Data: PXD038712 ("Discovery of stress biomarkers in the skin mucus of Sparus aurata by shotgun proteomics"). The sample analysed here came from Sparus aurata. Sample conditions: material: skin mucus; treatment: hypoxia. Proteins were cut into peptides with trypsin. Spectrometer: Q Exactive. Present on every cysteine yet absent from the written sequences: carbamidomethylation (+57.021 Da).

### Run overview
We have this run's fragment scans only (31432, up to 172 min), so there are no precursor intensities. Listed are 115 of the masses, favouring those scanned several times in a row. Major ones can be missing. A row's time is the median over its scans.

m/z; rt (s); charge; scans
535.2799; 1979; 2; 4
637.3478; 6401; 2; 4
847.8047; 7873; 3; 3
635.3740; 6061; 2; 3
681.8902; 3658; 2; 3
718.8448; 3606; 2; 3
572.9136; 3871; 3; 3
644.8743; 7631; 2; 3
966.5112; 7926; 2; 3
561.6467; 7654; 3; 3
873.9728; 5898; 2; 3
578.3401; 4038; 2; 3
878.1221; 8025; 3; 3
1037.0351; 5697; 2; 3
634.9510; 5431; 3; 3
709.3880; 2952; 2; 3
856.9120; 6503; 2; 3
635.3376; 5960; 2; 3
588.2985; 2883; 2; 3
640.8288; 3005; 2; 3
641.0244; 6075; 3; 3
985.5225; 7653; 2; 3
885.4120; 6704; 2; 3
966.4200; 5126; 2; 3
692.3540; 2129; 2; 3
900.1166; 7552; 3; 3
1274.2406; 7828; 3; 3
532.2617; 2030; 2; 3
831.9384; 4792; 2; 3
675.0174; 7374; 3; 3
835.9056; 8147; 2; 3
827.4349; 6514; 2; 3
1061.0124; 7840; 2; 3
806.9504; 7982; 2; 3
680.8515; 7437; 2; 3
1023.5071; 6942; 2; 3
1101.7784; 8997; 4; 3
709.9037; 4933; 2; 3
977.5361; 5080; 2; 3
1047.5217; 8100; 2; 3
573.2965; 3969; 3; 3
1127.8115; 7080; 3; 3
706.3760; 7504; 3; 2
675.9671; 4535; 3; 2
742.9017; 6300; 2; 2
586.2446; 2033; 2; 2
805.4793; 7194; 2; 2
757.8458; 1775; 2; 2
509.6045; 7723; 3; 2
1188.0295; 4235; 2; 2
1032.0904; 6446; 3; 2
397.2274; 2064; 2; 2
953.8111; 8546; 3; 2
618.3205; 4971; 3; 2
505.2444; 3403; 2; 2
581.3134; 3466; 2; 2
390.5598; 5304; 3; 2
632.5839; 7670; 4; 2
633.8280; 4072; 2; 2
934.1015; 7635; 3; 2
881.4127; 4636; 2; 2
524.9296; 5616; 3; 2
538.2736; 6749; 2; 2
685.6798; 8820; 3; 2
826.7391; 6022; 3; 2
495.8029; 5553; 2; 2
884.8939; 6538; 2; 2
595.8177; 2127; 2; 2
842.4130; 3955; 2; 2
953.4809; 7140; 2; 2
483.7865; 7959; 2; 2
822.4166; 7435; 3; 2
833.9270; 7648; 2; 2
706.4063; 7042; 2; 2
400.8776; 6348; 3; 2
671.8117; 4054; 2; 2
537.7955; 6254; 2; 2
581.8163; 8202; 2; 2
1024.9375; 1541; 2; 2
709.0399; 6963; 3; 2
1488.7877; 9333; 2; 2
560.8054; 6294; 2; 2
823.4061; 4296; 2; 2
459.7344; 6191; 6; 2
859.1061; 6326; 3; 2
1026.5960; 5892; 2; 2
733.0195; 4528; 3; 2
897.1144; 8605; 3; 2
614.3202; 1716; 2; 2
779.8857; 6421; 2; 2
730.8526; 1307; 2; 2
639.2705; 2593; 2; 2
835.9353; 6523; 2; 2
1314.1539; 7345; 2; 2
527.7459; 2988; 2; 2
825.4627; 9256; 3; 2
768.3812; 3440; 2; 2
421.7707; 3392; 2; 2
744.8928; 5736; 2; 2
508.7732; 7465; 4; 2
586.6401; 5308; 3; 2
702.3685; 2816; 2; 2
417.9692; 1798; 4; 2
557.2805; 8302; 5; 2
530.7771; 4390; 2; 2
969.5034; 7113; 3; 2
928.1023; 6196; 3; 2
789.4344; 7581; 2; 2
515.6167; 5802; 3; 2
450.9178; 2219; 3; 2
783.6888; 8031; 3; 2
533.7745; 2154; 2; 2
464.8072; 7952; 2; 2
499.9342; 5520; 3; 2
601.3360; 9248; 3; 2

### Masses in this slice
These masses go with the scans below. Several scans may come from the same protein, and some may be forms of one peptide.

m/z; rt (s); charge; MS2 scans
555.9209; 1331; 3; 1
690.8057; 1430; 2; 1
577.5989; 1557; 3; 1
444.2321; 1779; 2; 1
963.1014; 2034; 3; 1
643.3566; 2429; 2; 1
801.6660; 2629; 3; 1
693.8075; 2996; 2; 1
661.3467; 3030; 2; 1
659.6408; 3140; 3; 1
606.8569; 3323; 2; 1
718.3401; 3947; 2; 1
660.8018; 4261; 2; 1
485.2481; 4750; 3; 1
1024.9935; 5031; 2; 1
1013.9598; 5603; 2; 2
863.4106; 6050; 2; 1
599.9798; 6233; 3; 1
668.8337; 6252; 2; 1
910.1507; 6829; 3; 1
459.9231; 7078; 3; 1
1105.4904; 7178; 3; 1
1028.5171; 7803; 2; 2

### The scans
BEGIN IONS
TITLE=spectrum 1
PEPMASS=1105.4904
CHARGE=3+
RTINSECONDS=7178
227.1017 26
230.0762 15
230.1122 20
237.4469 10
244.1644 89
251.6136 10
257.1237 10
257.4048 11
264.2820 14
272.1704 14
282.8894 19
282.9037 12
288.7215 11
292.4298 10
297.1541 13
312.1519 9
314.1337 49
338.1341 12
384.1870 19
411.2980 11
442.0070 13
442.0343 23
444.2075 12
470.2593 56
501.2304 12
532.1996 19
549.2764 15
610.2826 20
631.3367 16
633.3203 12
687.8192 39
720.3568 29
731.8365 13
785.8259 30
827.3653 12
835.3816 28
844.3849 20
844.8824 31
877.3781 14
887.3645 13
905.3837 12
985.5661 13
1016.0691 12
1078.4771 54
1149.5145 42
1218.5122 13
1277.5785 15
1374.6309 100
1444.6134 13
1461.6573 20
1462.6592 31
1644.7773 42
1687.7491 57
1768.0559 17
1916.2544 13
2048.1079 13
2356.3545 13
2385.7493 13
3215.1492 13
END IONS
Proposed peptide: SEGFELYNNSVQNGSPESPQAGWDSYPEPK picked at isotope +1
Conf.: low
Other candidates: SEGFELYNNSVQN[Deamidated]GSPESPQAGWDSYPEPK (very low)
Peak identities, assuming the first:
227.1017,internal PE
244.1644,y2
257.1237,internal QAG
297.1541,internal PQA
314.1337,internal SPE
384.1870,internal SPQA
470.2593,y4
532.1996,b5-18
610.2826,internal PESPQA
633.3203,y5
687.8192,y12^2
720.3568,y6
835.3816,y7
844.3849,y15^2
844.8824,y15^2 13C
1078.4771,y9
1149.5145,y10
1277.5785,y11
1374.6309,y12
1444.6134,y13-17
1461.6573,y13
1462.6592,y13 13C
1687.7491,y15

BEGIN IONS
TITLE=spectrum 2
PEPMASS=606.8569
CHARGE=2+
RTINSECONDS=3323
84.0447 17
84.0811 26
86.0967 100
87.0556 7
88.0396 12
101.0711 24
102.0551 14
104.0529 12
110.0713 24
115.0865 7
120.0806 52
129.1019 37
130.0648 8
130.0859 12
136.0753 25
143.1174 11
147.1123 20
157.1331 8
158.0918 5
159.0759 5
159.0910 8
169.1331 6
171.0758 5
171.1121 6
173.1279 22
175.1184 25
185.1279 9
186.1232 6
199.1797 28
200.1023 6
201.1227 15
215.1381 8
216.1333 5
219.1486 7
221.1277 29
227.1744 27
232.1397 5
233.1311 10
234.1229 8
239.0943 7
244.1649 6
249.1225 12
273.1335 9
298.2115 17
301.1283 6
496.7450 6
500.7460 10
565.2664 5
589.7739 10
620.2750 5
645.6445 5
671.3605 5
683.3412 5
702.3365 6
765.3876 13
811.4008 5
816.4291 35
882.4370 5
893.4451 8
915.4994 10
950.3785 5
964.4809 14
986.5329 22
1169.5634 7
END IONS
Proposed peptide: ILAVGTQNGALR
Conf.: high
Other candidates: none
Peak identities:
84.0447,imm Q-17
86.0967,imm L/I
87.0556,imm N
101.0711,imm Q
158.0918,y1-17
175.1184,y1
199.1797,a2
227.1744,b2
298.2115,b3
816.4291,y8
915.4994,y9
986.5329,y10

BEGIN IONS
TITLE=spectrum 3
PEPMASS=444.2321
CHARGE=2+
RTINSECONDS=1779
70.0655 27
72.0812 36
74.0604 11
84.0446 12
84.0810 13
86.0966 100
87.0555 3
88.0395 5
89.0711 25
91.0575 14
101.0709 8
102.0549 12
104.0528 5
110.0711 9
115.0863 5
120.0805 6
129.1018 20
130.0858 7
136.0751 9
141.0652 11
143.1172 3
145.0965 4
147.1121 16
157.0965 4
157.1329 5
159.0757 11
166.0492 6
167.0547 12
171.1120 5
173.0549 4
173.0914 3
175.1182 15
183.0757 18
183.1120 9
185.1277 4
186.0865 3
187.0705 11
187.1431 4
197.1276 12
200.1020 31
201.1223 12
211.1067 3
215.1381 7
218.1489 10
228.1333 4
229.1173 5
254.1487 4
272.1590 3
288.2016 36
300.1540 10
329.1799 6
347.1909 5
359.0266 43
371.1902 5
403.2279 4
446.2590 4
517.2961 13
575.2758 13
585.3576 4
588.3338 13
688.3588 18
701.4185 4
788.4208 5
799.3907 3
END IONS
Proposed peptide: AQLGDDIR
Conf.: very high
Other candidates: none
Peak identities:
84.0446,imm Q-17
86.0966,imm L/I
88.0395,imm D
101.0709,imm Q
175.1182,y1
183.0757,b2-17
200.1020,b2
288.2016,y2
403.2279,y3
575.2758,y5
688.3588,y6
799.3907,y7-17

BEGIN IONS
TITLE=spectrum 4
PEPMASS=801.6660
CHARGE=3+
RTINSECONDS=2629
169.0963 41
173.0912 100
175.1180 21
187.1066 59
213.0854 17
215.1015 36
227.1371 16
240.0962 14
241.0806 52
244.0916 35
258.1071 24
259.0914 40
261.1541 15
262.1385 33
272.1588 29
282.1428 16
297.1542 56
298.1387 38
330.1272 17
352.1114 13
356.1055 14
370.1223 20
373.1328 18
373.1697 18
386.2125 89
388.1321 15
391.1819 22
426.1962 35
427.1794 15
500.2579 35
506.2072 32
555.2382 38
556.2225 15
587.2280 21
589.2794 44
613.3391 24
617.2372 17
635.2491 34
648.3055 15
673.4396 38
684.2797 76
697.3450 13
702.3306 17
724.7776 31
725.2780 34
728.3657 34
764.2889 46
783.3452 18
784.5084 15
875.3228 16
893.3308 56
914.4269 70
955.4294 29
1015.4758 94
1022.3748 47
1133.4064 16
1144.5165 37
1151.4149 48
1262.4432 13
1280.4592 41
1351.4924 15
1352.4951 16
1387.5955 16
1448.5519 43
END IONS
Proposed peptide: TAVPAQEEEPAEEEEEEDEDK
Conf.: very high
Other candidates: none
Peak identities:
173.0912,b2
262.1385,y2
272.1588,b3
297.1542,internal PAQ
298.1387,internal EPA
330.1272,internal AEE
370.1223,internal EEE-18
373.1697,y3-18
388.1321,internal EEE
391.1819,y3
426.1962,internal PAQE
427.1794,internal EEPA
506.2072,y4
555.2382,internal PAQEE
556.2225,internal PAEEE
617.2372,y5-18
635.2491,y5
684.2797,internal PAQEEE
697.3450,b7
724.7776,y12^2
725.2780,y12^2 13C
764.2889,y6
875.3228,y7-18
893.3308,y7
955.4294,b9
1022.3748,y8
1133.4064,y9-18
1151.4149,y9
1262.4432,y10-18
1280.4592,y10
1351.4924,y11
1352.4951,y11 13C
1448.5519,y12

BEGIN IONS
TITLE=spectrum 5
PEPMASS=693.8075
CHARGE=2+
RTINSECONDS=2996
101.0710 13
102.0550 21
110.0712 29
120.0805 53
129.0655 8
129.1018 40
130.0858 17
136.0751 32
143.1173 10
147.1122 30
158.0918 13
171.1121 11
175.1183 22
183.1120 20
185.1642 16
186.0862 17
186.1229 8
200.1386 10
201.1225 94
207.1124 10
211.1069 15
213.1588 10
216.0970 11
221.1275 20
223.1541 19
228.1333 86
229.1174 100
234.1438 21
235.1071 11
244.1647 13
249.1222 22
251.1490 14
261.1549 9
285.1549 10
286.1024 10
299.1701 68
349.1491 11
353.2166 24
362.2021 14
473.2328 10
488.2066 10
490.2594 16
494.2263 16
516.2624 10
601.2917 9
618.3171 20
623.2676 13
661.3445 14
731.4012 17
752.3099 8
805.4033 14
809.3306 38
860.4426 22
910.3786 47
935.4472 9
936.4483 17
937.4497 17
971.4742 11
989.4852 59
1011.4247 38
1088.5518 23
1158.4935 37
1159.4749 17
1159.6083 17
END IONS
Proposed peptide: VEFTTGEEMESK
Conf.: very high
Other candidates: none
Peak identities:
102.0550,imm E
120.0805,imm F
129.1018,y1-18
130.0858,y1-17
147.1122,y1
201.1225,a2
211.1069,b2-18
229.1174,b2
234.1438,y2
494.2263,y4
623.2676,y5
752.3099,y6
809.3306,y7
910.3786,y8
1011.4247,y9
1158.4935,y10
Probable second peptide in the scan: INAVEEIQQTNK, charge 2, m/z 693.87; its peaks: b2 228.1333, y2 261.1549, b3 299.1701, y3 362.2021, y4 490.2594, y5 618.3171, y6 731.4012, y7 860.4426, y8 989.4852, y9 1088.5518

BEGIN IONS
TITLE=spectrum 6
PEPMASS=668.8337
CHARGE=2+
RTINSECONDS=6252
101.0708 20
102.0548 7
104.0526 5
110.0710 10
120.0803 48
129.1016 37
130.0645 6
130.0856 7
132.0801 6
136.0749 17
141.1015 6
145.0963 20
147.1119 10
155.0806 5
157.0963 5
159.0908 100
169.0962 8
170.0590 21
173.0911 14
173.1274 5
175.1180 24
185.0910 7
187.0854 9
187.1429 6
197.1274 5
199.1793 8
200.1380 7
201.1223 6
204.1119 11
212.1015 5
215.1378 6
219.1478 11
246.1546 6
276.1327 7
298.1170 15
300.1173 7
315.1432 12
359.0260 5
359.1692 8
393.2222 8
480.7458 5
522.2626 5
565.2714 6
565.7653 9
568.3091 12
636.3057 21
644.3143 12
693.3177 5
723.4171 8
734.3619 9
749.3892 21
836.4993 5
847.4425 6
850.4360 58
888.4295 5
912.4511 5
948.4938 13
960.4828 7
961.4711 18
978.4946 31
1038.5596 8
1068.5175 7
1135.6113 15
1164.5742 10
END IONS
Proposed peptide: TAWQTLNEFAR
Conf.: very high
Other candidates: none
Peak identities:
101.0708,imm Q
102.0548,imm E
120.0803,imm F
145.0963,a2
155.0806,b2-18
159.0908,imm W
173.0911,b2
175.1180,y1
187.1429,internal TL-28
197.1274,internal TL-18
215.1378,internal TL
246.1546,y2
315.1432,internal WQ
359.1692,b3
393.2222,y3
480.7458,y8-18^2
522.2626,y4
636.3057,y5
749.3892,y6
850.4360,y7
960.4828,y8-18
961.4711,y8-17
978.4946,y8
1164.5742,y9

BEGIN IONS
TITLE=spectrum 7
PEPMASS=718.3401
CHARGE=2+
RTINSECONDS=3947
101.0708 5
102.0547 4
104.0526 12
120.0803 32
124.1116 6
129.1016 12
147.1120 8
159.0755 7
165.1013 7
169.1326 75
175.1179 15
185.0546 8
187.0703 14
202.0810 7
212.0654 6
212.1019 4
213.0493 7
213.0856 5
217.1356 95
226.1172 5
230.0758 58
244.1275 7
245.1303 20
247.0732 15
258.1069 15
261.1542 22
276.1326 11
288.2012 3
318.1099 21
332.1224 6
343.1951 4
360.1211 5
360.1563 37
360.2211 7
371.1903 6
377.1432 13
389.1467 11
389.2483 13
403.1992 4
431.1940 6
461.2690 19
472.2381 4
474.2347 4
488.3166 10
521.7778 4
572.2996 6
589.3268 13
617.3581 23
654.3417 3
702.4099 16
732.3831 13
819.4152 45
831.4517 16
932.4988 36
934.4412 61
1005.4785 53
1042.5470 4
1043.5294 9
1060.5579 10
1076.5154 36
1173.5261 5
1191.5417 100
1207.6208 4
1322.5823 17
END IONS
Proposed peptide: no confident match

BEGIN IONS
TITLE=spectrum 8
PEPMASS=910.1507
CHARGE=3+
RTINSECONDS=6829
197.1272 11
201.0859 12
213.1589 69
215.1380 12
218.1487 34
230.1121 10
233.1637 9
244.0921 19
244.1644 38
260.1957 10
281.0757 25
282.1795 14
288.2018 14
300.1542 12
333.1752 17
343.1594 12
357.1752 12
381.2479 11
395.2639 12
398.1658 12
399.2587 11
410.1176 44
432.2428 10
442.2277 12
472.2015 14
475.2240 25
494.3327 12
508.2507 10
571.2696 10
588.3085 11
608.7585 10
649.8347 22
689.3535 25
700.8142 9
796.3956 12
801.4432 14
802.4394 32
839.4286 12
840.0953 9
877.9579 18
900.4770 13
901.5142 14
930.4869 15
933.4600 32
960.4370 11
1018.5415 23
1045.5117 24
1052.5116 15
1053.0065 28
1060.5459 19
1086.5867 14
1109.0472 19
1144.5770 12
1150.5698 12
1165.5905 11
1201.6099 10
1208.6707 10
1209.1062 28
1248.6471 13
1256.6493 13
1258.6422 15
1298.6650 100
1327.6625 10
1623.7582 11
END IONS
Proposed peptide: VLVSLLTAGRDESDKVDEAQAVVDAK
Conf.: high
Other candidates: none
Peak identities:
213.1589,b2
218.1487,y2
230.1121,internal TAG
333.1752,y3
381.2479,b4-18
399.2587,b4
432.2428,y4
494.3327,b5-18
801.4432,y8
839.4286,y24^3
930.4869,y9
1045.5117,y10
1052.5116,y20^2
1053.0065,y20^2 13C
1109.0472,y21^2
1144.5770,y11
1165.5905,y22^2
1209.1062,y23^2
1258.6422,y24^2

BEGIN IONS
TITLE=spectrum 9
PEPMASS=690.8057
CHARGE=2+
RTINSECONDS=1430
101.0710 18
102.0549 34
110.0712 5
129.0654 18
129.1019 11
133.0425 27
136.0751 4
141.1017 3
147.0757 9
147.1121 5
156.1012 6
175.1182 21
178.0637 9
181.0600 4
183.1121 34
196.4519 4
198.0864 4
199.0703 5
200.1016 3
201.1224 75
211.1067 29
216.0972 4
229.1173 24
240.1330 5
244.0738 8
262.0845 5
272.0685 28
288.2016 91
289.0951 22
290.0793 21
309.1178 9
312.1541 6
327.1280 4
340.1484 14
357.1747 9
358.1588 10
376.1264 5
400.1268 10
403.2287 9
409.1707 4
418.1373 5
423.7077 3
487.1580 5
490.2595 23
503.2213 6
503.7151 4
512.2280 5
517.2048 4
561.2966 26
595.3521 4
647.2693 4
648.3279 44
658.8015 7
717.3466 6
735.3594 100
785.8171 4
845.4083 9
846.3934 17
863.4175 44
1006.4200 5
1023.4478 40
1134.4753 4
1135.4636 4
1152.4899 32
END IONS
Proposed peptide: EVECQSSASDLR
Conf.: very high
Other candidates: none
Peak identities:
101.0710,imm Q
102.0549,a1
133.0425,imm C(cam)
175.1182,y1
198.0864,internal QS-18
201.1224,a2
211.1067,b2-18
216.0972,internal QS
229.1173,b2
262.0845,internal EC-28
272.0685,internal EC-18
288.2016,y2
289.0951,internal CQ
290.0793,internal EC
340.1484,b3-18
358.1588,b3
376.1264,internal CQS
400.1268,internal ECQ-18
403.2287,y3
418.1373,internal ECQ
490.2595,y4
503.2213,y9-18^2
503.7151,y9-17^2
512.2280,y9^2
517.2048,internal VECQ
561.2966,y5
648.3279,y6
717.3466,y7-18
735.3594,y7
845.4083,y8-18
846.3934,y8-17
863.4175,y8
1006.4200,y9-17
1023.4478,y9
1134.4753,y10-18
1135.4636,y10-17
1152.4899,y10

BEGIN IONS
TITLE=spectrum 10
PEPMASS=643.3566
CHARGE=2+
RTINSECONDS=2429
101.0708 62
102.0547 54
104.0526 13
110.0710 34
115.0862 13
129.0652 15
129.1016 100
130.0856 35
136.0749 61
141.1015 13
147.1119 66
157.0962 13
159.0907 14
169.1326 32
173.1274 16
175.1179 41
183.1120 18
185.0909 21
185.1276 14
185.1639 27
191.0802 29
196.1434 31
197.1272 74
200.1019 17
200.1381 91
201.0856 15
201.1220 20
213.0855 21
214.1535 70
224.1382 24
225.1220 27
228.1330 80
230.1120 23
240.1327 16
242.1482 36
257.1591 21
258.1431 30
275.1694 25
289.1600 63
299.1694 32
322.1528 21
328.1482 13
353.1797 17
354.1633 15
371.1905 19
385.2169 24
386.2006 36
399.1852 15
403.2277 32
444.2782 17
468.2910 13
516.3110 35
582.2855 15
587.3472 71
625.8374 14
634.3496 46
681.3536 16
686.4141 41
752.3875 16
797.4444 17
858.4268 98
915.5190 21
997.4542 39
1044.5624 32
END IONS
Proposed peptide: QLETQVALQQK
Conf.: very high
Other candidates: none
Peak identities:
101.0708,a1
102.0547,imm E
129.1016,y1-18
130.0856,y1-17
147.1119,y1
214.1535,a2
224.1382,b2-18
225.1220,b2-17
242.1482,b2
257.1591,y2-18
258.1431,y2-17
275.1694,y2
299.1694,internal QVA
353.1797,b3-18
354.1633,b3-17
371.1905,b3
385.2169,y3-18
386.2006,y3-17
403.2277,y3
516.3110,y4
582.2855,b5-18
587.3472,y5
634.3496,precursor-18^2
681.3536,b6-18
686.4141,y6
752.3875,b7-18
797.4444,y7-17
915.5190,y8
1044.5624,y9

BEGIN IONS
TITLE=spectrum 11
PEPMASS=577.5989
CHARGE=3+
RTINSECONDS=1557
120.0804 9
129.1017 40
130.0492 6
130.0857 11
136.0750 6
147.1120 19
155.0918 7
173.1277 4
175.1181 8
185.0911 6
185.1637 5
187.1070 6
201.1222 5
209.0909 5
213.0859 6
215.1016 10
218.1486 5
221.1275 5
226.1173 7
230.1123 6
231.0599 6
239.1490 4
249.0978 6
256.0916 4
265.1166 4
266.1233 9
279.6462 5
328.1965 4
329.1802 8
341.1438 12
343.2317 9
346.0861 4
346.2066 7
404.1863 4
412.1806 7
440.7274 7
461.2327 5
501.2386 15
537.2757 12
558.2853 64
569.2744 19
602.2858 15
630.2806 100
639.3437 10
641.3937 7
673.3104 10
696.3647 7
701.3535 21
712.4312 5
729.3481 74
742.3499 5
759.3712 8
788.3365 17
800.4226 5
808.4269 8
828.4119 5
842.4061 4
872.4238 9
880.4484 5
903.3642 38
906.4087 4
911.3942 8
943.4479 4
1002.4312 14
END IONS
Proposed peptide: SRGAEEVVDDDPDQAK
Conf.: very high
Other candidates: none
Peak identities:
129.1017,y1-18
130.0857,y1-17
147.1120,y1
185.0911,internal DP-28
187.1070,internal VD-28
201.1222,y2-17
213.0859,internal DP
215.1016,internal VD
218.1486,y2
231.0599,internal DD
279.6462,y5^2
328.1965,y3-18
329.1802,y3-17
341.1438,internal PDQ
346.0861,internal DDD
346.2066,y3
412.1806,internal PDQA
461.2327,y4
501.2386,b5
558.2853,y5
602.2858,a6
630.2806,b6
673.3104,y6
701.3535,a7
729.3481,b7
788.3365,y7
800.4226,a8
828.4119,b8
903.3642,y8
943.4479,b9
1002.4312,y9

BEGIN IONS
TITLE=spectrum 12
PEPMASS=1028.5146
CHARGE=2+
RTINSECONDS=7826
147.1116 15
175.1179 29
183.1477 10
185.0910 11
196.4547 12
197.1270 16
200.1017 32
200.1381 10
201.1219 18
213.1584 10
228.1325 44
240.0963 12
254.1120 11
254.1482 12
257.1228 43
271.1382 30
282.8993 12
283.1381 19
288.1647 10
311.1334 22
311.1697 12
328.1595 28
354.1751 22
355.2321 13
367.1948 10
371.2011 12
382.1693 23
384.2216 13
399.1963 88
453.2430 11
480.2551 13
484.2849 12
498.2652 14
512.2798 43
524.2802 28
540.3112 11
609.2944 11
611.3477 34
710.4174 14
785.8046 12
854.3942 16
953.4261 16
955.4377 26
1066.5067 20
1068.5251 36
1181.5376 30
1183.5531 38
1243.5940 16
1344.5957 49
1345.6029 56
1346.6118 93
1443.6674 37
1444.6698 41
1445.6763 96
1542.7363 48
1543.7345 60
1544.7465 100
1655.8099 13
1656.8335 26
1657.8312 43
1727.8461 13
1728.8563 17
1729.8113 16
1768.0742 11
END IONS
Proposed peptide: GAQAAIVVYDITNTDTFTR
Conf.: high
Other candidates: none
Peak identities:
175.1179,y1
200.1017,internal AQ
213.1584,internal IV
240.0963,b3-17
257.1228,b3
271.1382,internal AQA
311.1334,b4-17
328.1595,b4
355.2321,internal AAIV
371.2011,a5
382.1693,b5-17
384.2216,internal QAAI
399.1963,b5
484.2849,a6
512.2798,b6
524.2802,y4
611.3477,b7
710.4174,b8
854.3942,y7
955.4377,y8
1068.5251,y9
1183.5531,y10
1346.6118,y11
1445.6763,y12
1544.7465,y13
1657.8312,y14
1728.8563,y15

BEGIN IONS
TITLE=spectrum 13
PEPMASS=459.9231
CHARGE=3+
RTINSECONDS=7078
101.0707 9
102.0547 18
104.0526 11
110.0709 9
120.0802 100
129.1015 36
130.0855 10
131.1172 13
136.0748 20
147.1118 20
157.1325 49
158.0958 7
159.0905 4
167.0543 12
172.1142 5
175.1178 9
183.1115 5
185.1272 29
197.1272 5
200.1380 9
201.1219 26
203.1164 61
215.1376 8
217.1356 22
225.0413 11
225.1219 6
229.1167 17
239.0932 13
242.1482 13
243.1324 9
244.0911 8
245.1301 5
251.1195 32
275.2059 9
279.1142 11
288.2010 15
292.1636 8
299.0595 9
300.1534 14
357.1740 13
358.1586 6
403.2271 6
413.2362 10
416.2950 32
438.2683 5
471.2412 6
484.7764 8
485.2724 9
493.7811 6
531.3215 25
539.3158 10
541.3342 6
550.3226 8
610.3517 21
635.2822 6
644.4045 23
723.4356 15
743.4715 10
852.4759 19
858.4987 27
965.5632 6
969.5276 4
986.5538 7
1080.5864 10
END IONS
Proposed peptide: FMLQDVIDLRK
Conf.: very high
Other candidates: none
Peak identities:
101.0707,imm Q
104.0526,imm M
120.0802,imm F
129.1015,y1-18
130.0855,y1-17
147.1118,y1
200.1380,y3-17^2
251.1195,a2
279.1142,b2
357.1740,internal LQD
416.2950,y3
484.7764,y8-18^2
485.2724,y8-17^2
493.7811,y8^2
531.3215,y4
550.3226,y9^2
635.2822,b5
644.4045,y5
743.4715,y6
858.4987,y7
969.5276,y8-17
986.5538,y8
Probable second peptide in the scan: LALDIEIATYKK, charge 3, m/z 459.94; its peaks: b2 185.1272, y2 275.2059, b4 413.2362, y3 438.2683, y4 539.3158, y5 610.3517, y6 723.4356, y7 852.4759, y8 965.5632, y9 1080.5864

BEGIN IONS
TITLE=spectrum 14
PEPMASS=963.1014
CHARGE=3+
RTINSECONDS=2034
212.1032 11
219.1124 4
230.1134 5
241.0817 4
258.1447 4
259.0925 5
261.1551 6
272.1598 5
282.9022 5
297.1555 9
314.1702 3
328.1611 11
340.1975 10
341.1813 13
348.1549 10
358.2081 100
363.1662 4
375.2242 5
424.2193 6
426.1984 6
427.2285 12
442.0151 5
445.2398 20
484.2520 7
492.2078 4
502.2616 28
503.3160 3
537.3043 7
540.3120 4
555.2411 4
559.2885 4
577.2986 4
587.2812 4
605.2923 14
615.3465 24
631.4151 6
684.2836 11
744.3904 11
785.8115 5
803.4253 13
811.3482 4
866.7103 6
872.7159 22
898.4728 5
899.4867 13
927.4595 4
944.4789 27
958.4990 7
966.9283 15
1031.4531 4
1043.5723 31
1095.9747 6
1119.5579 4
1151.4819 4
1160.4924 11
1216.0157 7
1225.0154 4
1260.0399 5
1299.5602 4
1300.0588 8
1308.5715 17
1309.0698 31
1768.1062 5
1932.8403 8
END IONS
Relative to scan 4, this peptide measures about 484.31 Da heavier. Recurring here: scan 4's b3. Moved by the same mass, divided by the ion's charge: that scan's y5 to 1119.5579 (y9 here), y12 to 1932.8403 (y16 here), y12^2 to 966.9283 (y16^2 here).
Proposed peptide: TAVPAQEEEPAEEEEEEDEDKKVEK
Conf.: high
Other candidates: none
Peak identities:
258.1447,y2-18
272.1598,b3
375.2242,y3
503.3160,y4
631.4151,y5
872.7159,y22^3
966.9283,y16^2
1031.4531,y17^2
1095.9747,y18^2
1119.5579,y9
1151.4819,y19-18^2
1160.4924,y19^2
1216.0157,y20-17^2
1260.0399,y21^2
1299.5602,y22-18^2
1300.0588,y22-17^2
1308.5715,y22^2
1309.0698,y22^2 13C
1932.8403,y16

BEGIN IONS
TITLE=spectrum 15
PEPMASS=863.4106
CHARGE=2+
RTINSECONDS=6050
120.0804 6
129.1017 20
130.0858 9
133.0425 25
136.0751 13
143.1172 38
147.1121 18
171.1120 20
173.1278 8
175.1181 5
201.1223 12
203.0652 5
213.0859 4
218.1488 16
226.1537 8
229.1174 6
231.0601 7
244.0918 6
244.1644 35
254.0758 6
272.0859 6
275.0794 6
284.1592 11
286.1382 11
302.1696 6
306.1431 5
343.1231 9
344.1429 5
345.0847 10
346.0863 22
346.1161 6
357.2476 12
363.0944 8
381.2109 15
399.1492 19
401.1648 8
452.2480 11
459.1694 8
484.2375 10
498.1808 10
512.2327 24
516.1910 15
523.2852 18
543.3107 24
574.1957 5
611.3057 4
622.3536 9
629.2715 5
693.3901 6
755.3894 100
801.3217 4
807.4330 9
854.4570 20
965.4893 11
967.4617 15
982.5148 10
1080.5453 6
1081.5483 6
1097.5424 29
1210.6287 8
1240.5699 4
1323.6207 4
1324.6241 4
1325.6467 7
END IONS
Proposed peptide: GIDDDLDQVPDGELPK
Conf.: very high
Other candidates: none
Peak identities:
129.1017,y1-18
130.0858,y1-17
143.1172,a2
147.1121,y1
171.1120,b2
201.1223,internal ID-28
203.0652,internal DD-28
213.0859,internal PD
226.1537,y2-18
229.1174,internal ID
231.0601,internal DD
244.0918,internal DQ
244.1644,y2
286.1382,b3
344.1429,internal IDD
346.0863,internal DDD
357.2476,y3
399.1492,internal PDGE
401.1648,b4
459.1694,internal IDDD
498.1808,b5-18
512.2327,internal PDGEL
516.1910,b5
543.3107,y5
629.2715,b6
755.3894,y7
854.4570,y8
965.4893,y9-17
982.5148,y9
1097.5424,y10
1210.6287,y11
1325.6467,y12

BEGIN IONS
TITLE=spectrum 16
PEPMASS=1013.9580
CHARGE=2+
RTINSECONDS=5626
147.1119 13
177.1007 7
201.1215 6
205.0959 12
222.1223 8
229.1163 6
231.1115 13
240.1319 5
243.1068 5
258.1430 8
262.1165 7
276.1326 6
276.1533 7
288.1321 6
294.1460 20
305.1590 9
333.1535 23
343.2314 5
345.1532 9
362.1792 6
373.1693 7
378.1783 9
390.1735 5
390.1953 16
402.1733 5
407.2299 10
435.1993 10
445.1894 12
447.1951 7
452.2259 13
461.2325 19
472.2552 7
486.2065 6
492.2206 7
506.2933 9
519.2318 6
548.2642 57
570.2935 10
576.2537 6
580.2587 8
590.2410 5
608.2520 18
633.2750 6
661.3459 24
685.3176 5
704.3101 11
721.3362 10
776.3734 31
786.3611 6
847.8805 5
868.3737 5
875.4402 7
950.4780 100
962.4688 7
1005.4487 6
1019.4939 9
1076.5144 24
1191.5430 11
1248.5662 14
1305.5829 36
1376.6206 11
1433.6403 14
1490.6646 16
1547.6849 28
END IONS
Proposed peptide: YPEQ[Deamidated]LPGQLYDADTQCK
Conf.: very low
Other candidates: LVNGGGGGGGGGGGGGGGGGAGVGGGGEK (very low)
Peak identities, assuming the first:
147.1119,y1
243.1068,b2-18
435.1993,y3
704.3101,y6-18
786.3611,b7
1005.4487,precursor-17^2
1305.5829,b11
1376.6206,b12
1490.6646,y13-18

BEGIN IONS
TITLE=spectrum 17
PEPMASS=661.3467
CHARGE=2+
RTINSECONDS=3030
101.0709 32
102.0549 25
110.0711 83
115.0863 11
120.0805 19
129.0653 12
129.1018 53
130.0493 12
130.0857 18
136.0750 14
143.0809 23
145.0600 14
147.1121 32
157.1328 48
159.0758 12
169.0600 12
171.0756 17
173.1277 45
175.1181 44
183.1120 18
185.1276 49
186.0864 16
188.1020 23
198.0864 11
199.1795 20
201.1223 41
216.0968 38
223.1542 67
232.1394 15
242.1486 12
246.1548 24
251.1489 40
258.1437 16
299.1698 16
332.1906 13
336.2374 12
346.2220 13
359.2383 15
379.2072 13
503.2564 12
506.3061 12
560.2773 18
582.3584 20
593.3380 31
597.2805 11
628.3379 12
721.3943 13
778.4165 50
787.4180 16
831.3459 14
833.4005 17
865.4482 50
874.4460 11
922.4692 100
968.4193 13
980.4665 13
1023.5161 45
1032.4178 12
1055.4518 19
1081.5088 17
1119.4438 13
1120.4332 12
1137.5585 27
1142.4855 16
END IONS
Proposed peptide: LANTGSGQSFLAR
Conf.: very high
Other candidates: none
Peak identities:
101.0709,imm Q
120.0805,imm F
157.1328,a2
175.1181,y1
185.1276,b2
246.1548,y2
299.1698,b3
359.2383,y3
503.2564,y10-18^2
506.3061,y4
560.2773,y11-18^2
593.3380,y5
721.3943,y6
778.4165,y7
865.4482,y8
922.4692,y9
1023.5161,y10
1137.5585,y11
Probable second peptide in the scan: ISSGGSSM[Oxidation]SMFGR, charge 2, m/z 660.29; its peaks: b2 201.1223, y2 232.1394, y3 379.2072, y5 597.2805, y7 831.3459, y10 1032.4178, y11 1119.4438

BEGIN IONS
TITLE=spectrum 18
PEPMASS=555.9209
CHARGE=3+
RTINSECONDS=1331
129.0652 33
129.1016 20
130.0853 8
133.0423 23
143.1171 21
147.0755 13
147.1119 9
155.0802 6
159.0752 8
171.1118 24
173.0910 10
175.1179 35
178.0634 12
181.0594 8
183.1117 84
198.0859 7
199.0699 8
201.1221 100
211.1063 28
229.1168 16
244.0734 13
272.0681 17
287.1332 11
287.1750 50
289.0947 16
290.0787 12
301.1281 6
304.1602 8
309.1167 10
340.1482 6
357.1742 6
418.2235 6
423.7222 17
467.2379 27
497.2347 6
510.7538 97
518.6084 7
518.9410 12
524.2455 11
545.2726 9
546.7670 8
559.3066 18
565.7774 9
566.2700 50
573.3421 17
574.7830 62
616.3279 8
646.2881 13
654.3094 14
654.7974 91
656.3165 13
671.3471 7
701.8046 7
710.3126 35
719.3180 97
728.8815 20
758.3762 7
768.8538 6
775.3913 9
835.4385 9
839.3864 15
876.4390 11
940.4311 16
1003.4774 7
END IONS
Compared with scan 9, the neutral mass is about 285.14 Da heavier. The peaks in common include scan 9's b2 and y1. Shifted by that mass, divided by the ion's charge: that scan's y2 to 573.3421 (y4 here), y9^2 to 654.7974 (y11^2 here).
Proposed peptide: EVECQSSASDLRER
Conf.: very high
Other candidates: none
Peak identities:
133.0423,imm C(cam)
159.0752,internal SA
175.1179,y1
201.1221,a2
211.1063,b2-18
229.1168,b2
272.0681,internal EC-18
287.1332,y2-17
287.1750,y4^2
289.0947,internal CQ
290.0787,internal EC
304.1602,y2
340.1482,b3-18
423.7222,y7^2
467.2379,y8^2
510.7538,y9^2
565.7774,y10-18^2
566.2700,y10-17^2
573.3421,y4
574.7830,y10^2
646.2881,y11-17^2
654.7974,y11^2
671.3471,y5-17
710.3126,y12-18^2
719.3180,y12^2
758.3762,y6-17
768.8538,y13^2
1003.4774,y9-17

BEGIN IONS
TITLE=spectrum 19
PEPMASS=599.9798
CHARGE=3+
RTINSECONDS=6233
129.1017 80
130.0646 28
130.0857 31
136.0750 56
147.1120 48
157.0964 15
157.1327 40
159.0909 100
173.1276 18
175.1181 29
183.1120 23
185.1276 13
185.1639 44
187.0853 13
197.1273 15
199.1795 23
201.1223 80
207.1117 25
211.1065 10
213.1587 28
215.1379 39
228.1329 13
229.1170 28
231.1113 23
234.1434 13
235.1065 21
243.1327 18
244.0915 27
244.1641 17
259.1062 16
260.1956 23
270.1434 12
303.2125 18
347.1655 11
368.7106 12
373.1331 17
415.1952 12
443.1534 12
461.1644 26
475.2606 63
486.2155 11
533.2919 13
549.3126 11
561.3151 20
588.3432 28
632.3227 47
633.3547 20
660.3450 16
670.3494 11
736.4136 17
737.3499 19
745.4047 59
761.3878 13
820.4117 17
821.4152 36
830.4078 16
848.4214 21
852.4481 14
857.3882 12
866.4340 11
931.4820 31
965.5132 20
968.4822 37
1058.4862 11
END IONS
Proposed peptide: ELLHGQTSWLNEELK picked at isotope +1
Conf.: high
Other candidates: none
Peak identities:
129.1017,y1-18
130.0857,y1-17
147.1120,y1
159.0909,imm W
215.1379,a2
243.1327,b2
260.1956,y2
373.1331,internal NEE
475.2606,b4-18
486.2155,internal LNEE
632.3227,y5
660.3450,b6-18
745.4047,y6
761.3878,b7-18
848.4214,b8-18
866.4340,b8
931.4820,y7

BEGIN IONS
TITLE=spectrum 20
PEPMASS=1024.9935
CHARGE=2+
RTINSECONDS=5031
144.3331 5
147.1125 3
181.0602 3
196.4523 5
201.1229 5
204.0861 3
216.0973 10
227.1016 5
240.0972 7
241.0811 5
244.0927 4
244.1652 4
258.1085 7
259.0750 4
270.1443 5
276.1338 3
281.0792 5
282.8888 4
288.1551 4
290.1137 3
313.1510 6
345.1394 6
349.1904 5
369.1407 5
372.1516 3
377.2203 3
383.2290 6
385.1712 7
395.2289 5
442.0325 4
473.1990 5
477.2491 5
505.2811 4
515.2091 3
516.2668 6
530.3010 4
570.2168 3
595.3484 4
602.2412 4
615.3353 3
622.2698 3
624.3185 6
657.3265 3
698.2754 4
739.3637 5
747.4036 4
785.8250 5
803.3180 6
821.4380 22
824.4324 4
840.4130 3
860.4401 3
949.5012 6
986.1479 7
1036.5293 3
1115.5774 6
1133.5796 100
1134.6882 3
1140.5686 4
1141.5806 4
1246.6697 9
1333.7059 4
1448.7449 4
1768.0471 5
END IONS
Proposed peptide: SQEQENSIPSGAPESLTFK
Conf.: very high
Other candidates: none
Peak identities:
147.1125,y1
201.1229,internal SI
216.0973,b2
227.1016,internal PE
240.0972,internal QE-18
244.0927,internal EN
258.1085,internal QE
313.1510,internal PSGA
345.1394,b3
372.1516,internal QEN
377.2203,y3-18
385.1712,internal APES
395.2289,y3
473.1990,b4
515.2091,internal QEQE
595.3484,y5
602.2412,b5
698.2754,b6-18
803.3180,b7
821.4380,y7
949.5012,y9
1036.5293,y10
1115.5774,y11-18
1133.5796,y11
1246.6697,y12
1333.7059,y13

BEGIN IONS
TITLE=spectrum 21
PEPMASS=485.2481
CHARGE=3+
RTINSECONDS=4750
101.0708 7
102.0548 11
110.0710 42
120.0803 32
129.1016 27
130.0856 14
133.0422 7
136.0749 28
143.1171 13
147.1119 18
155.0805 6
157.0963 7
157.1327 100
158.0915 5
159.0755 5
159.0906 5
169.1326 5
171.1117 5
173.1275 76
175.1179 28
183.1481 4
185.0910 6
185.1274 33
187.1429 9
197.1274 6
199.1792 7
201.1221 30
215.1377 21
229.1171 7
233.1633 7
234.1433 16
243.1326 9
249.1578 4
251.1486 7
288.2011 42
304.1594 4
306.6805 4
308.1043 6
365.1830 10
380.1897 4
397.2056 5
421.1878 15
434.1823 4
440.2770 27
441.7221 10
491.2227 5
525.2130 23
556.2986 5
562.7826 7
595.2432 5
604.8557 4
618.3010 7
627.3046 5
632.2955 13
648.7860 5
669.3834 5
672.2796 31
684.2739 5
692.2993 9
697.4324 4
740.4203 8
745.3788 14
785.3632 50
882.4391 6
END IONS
Proposed peptide: SLELEHLNDDLR
Conf.: very high
Other candidates: none
Peak identities:
102.0548,imm E
110.0710,imm H
158.0915,y1-17
173.1275,a2
175.1179,y1
201.1221,b2
288.2011,y2
380.1897,internal LEH
441.7221,y7^2
562.7826,y9^2
618.3010,y10-18^2
627.3046,y10^2
632.2955,y5
745.3788,y6
882.4391,y7

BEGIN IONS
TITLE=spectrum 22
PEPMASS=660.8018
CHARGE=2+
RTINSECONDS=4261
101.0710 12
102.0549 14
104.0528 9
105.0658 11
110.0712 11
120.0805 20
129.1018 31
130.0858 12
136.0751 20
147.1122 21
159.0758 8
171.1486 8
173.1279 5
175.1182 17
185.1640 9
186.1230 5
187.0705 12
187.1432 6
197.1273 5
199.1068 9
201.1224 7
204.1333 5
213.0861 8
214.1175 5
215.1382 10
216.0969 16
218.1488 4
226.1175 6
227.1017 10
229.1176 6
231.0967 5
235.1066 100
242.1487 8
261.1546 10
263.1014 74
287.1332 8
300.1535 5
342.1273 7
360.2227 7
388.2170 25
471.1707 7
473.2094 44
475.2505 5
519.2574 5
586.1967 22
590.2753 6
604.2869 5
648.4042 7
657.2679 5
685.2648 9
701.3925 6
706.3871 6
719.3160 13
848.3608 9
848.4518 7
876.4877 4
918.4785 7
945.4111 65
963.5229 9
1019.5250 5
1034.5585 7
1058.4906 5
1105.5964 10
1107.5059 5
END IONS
Proposed peptide: DFLPEDEDVNK
Conf.: very high
Other candidates: none
Peak identities:
102.0549,imm E
120.0805,imm F
129.1018,y1-18
130.0858,y1-17
147.1122,y1
186.1230,internal VN-28
199.1068,internal PE-28
214.1175,internal VN
227.1017,internal PE
235.1066,a2
261.1546,y2
263.1014,b2
342.1273,internal PED
360.2227,y3
471.1707,internal PEDE
473.2094,y8^2
475.2505,y4
586.1967,internal PEDED
604.2869,y5
685.2648,internal PEDEDV
719.3160,y6
848.3608,y7
945.4111,y8
1058.4906,y9

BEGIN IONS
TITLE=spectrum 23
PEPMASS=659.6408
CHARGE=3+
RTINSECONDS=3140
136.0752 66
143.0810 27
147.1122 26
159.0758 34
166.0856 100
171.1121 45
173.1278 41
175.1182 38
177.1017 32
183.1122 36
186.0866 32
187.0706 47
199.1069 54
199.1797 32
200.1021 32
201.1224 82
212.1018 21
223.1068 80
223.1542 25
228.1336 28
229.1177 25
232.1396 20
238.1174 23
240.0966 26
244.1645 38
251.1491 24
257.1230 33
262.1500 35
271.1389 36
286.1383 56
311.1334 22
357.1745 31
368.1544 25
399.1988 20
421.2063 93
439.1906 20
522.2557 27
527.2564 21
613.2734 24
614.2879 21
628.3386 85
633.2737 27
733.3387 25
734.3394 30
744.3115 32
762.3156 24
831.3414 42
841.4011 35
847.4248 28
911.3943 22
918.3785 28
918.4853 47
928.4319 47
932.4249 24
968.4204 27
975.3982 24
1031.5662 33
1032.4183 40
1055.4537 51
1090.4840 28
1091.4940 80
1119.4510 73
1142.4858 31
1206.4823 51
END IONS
Proposed peptide: AAQQGASSGGQGQQAQTPTGF
Conf.: high
Other candidates: none
Peak identities:
143.0810,b2
166.0856,y1
223.1068,y2
271.1389,b3
399.1988,b4
421.2063,y4
439.1906,b5-17
522.2557,y5
527.2564,b6
614.2879,b7

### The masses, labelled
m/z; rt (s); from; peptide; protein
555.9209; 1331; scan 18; EVECQSSASDLRER; CDK5RAP3
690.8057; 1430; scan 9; EVECQSSASDLR; CDK5RAP3
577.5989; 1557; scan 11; SRGAEEVVDDDPDQAK; EIF4G1
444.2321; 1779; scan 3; AQLGDDIR; TFG
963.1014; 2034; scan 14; TAVPAQEEEPAEEEEEEDEDKKVEK; EIF4G1
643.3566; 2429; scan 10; QLETQVALQQK; TPR
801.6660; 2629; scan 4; TAVPAQEEEPAEEEEEEDEDK; EIF4G1
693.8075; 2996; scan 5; VEFTTGEEMESK; EIF4G1
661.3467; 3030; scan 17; LANTGSGQSFLAR; HOOK3
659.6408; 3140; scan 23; AAQQGASSGGQGQQAQTPTGF; CSNK1A1
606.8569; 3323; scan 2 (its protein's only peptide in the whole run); ILAVGTQNGALR; STXBP5 (rests on one peptide)
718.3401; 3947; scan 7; no label; -
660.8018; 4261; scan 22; DFLPEDEDVNK; EIF4G1
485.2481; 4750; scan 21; SLELEHLNDDLR; TPR
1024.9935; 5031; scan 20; SQEQENSIPSGAPESLTFK; AFDN
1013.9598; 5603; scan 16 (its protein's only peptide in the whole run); YPEQ[Deamidated]LPGQLYDADTQCK (only a guess); ADAMTS18, if the peptide is right (rests on one peptide)
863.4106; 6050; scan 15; GIDDDLDQVPDGELPK; SEC23IP
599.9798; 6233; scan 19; ELLHGQTSWLNEELK picked at isotope +1; TPR
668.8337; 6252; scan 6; TAWQTLNEFAR; SEC23IP
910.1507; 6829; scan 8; VLVSLLTAGRDESDKVDEAQAVVDAK; a variant or close relative of ANXA4
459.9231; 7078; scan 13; FMLQDVIDLRK; EIF4G1
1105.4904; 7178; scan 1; SEGFELYNNSVQNGSPESPQAGWDSYPEPK picked at isotope +1 (uncertain); AFDN, if the peptide is right
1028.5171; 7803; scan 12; GAQAAIVVYDITNTDTFTR; RAB5C

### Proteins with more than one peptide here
- Scans 4, 5, 11, 13, 14 and 22: 6 peptides of Eukaryotic translation initiation factor 4 gamma, 1a (EIF4G1, A0A671UT41). These scans cover residues 592-616, 869-884, 1105-1115, 1594-1604 and 1611-1622 of its 1791 residues.
- Scans 6 and 15: 2 peptides of SEC23 interacting protein (SEC23IP, A0A671XRP5). These scans cover residues 407-422 and 851-861 of its 971 residues.
- Scans 9 and 18: 2 peptides of CDK5 regulatory subunit associated protein 3 (CDK5RAP3, A0A671WQT3). These scans cover residues 147-160 of its 507 residues.
- Scans 10, 19 and 21: 3 peptides of Nucleoprotein TPR (TPR, A0A671WMD6). These scans cover residues 105-116, 158-172 and 852-862 of its 2277 residues.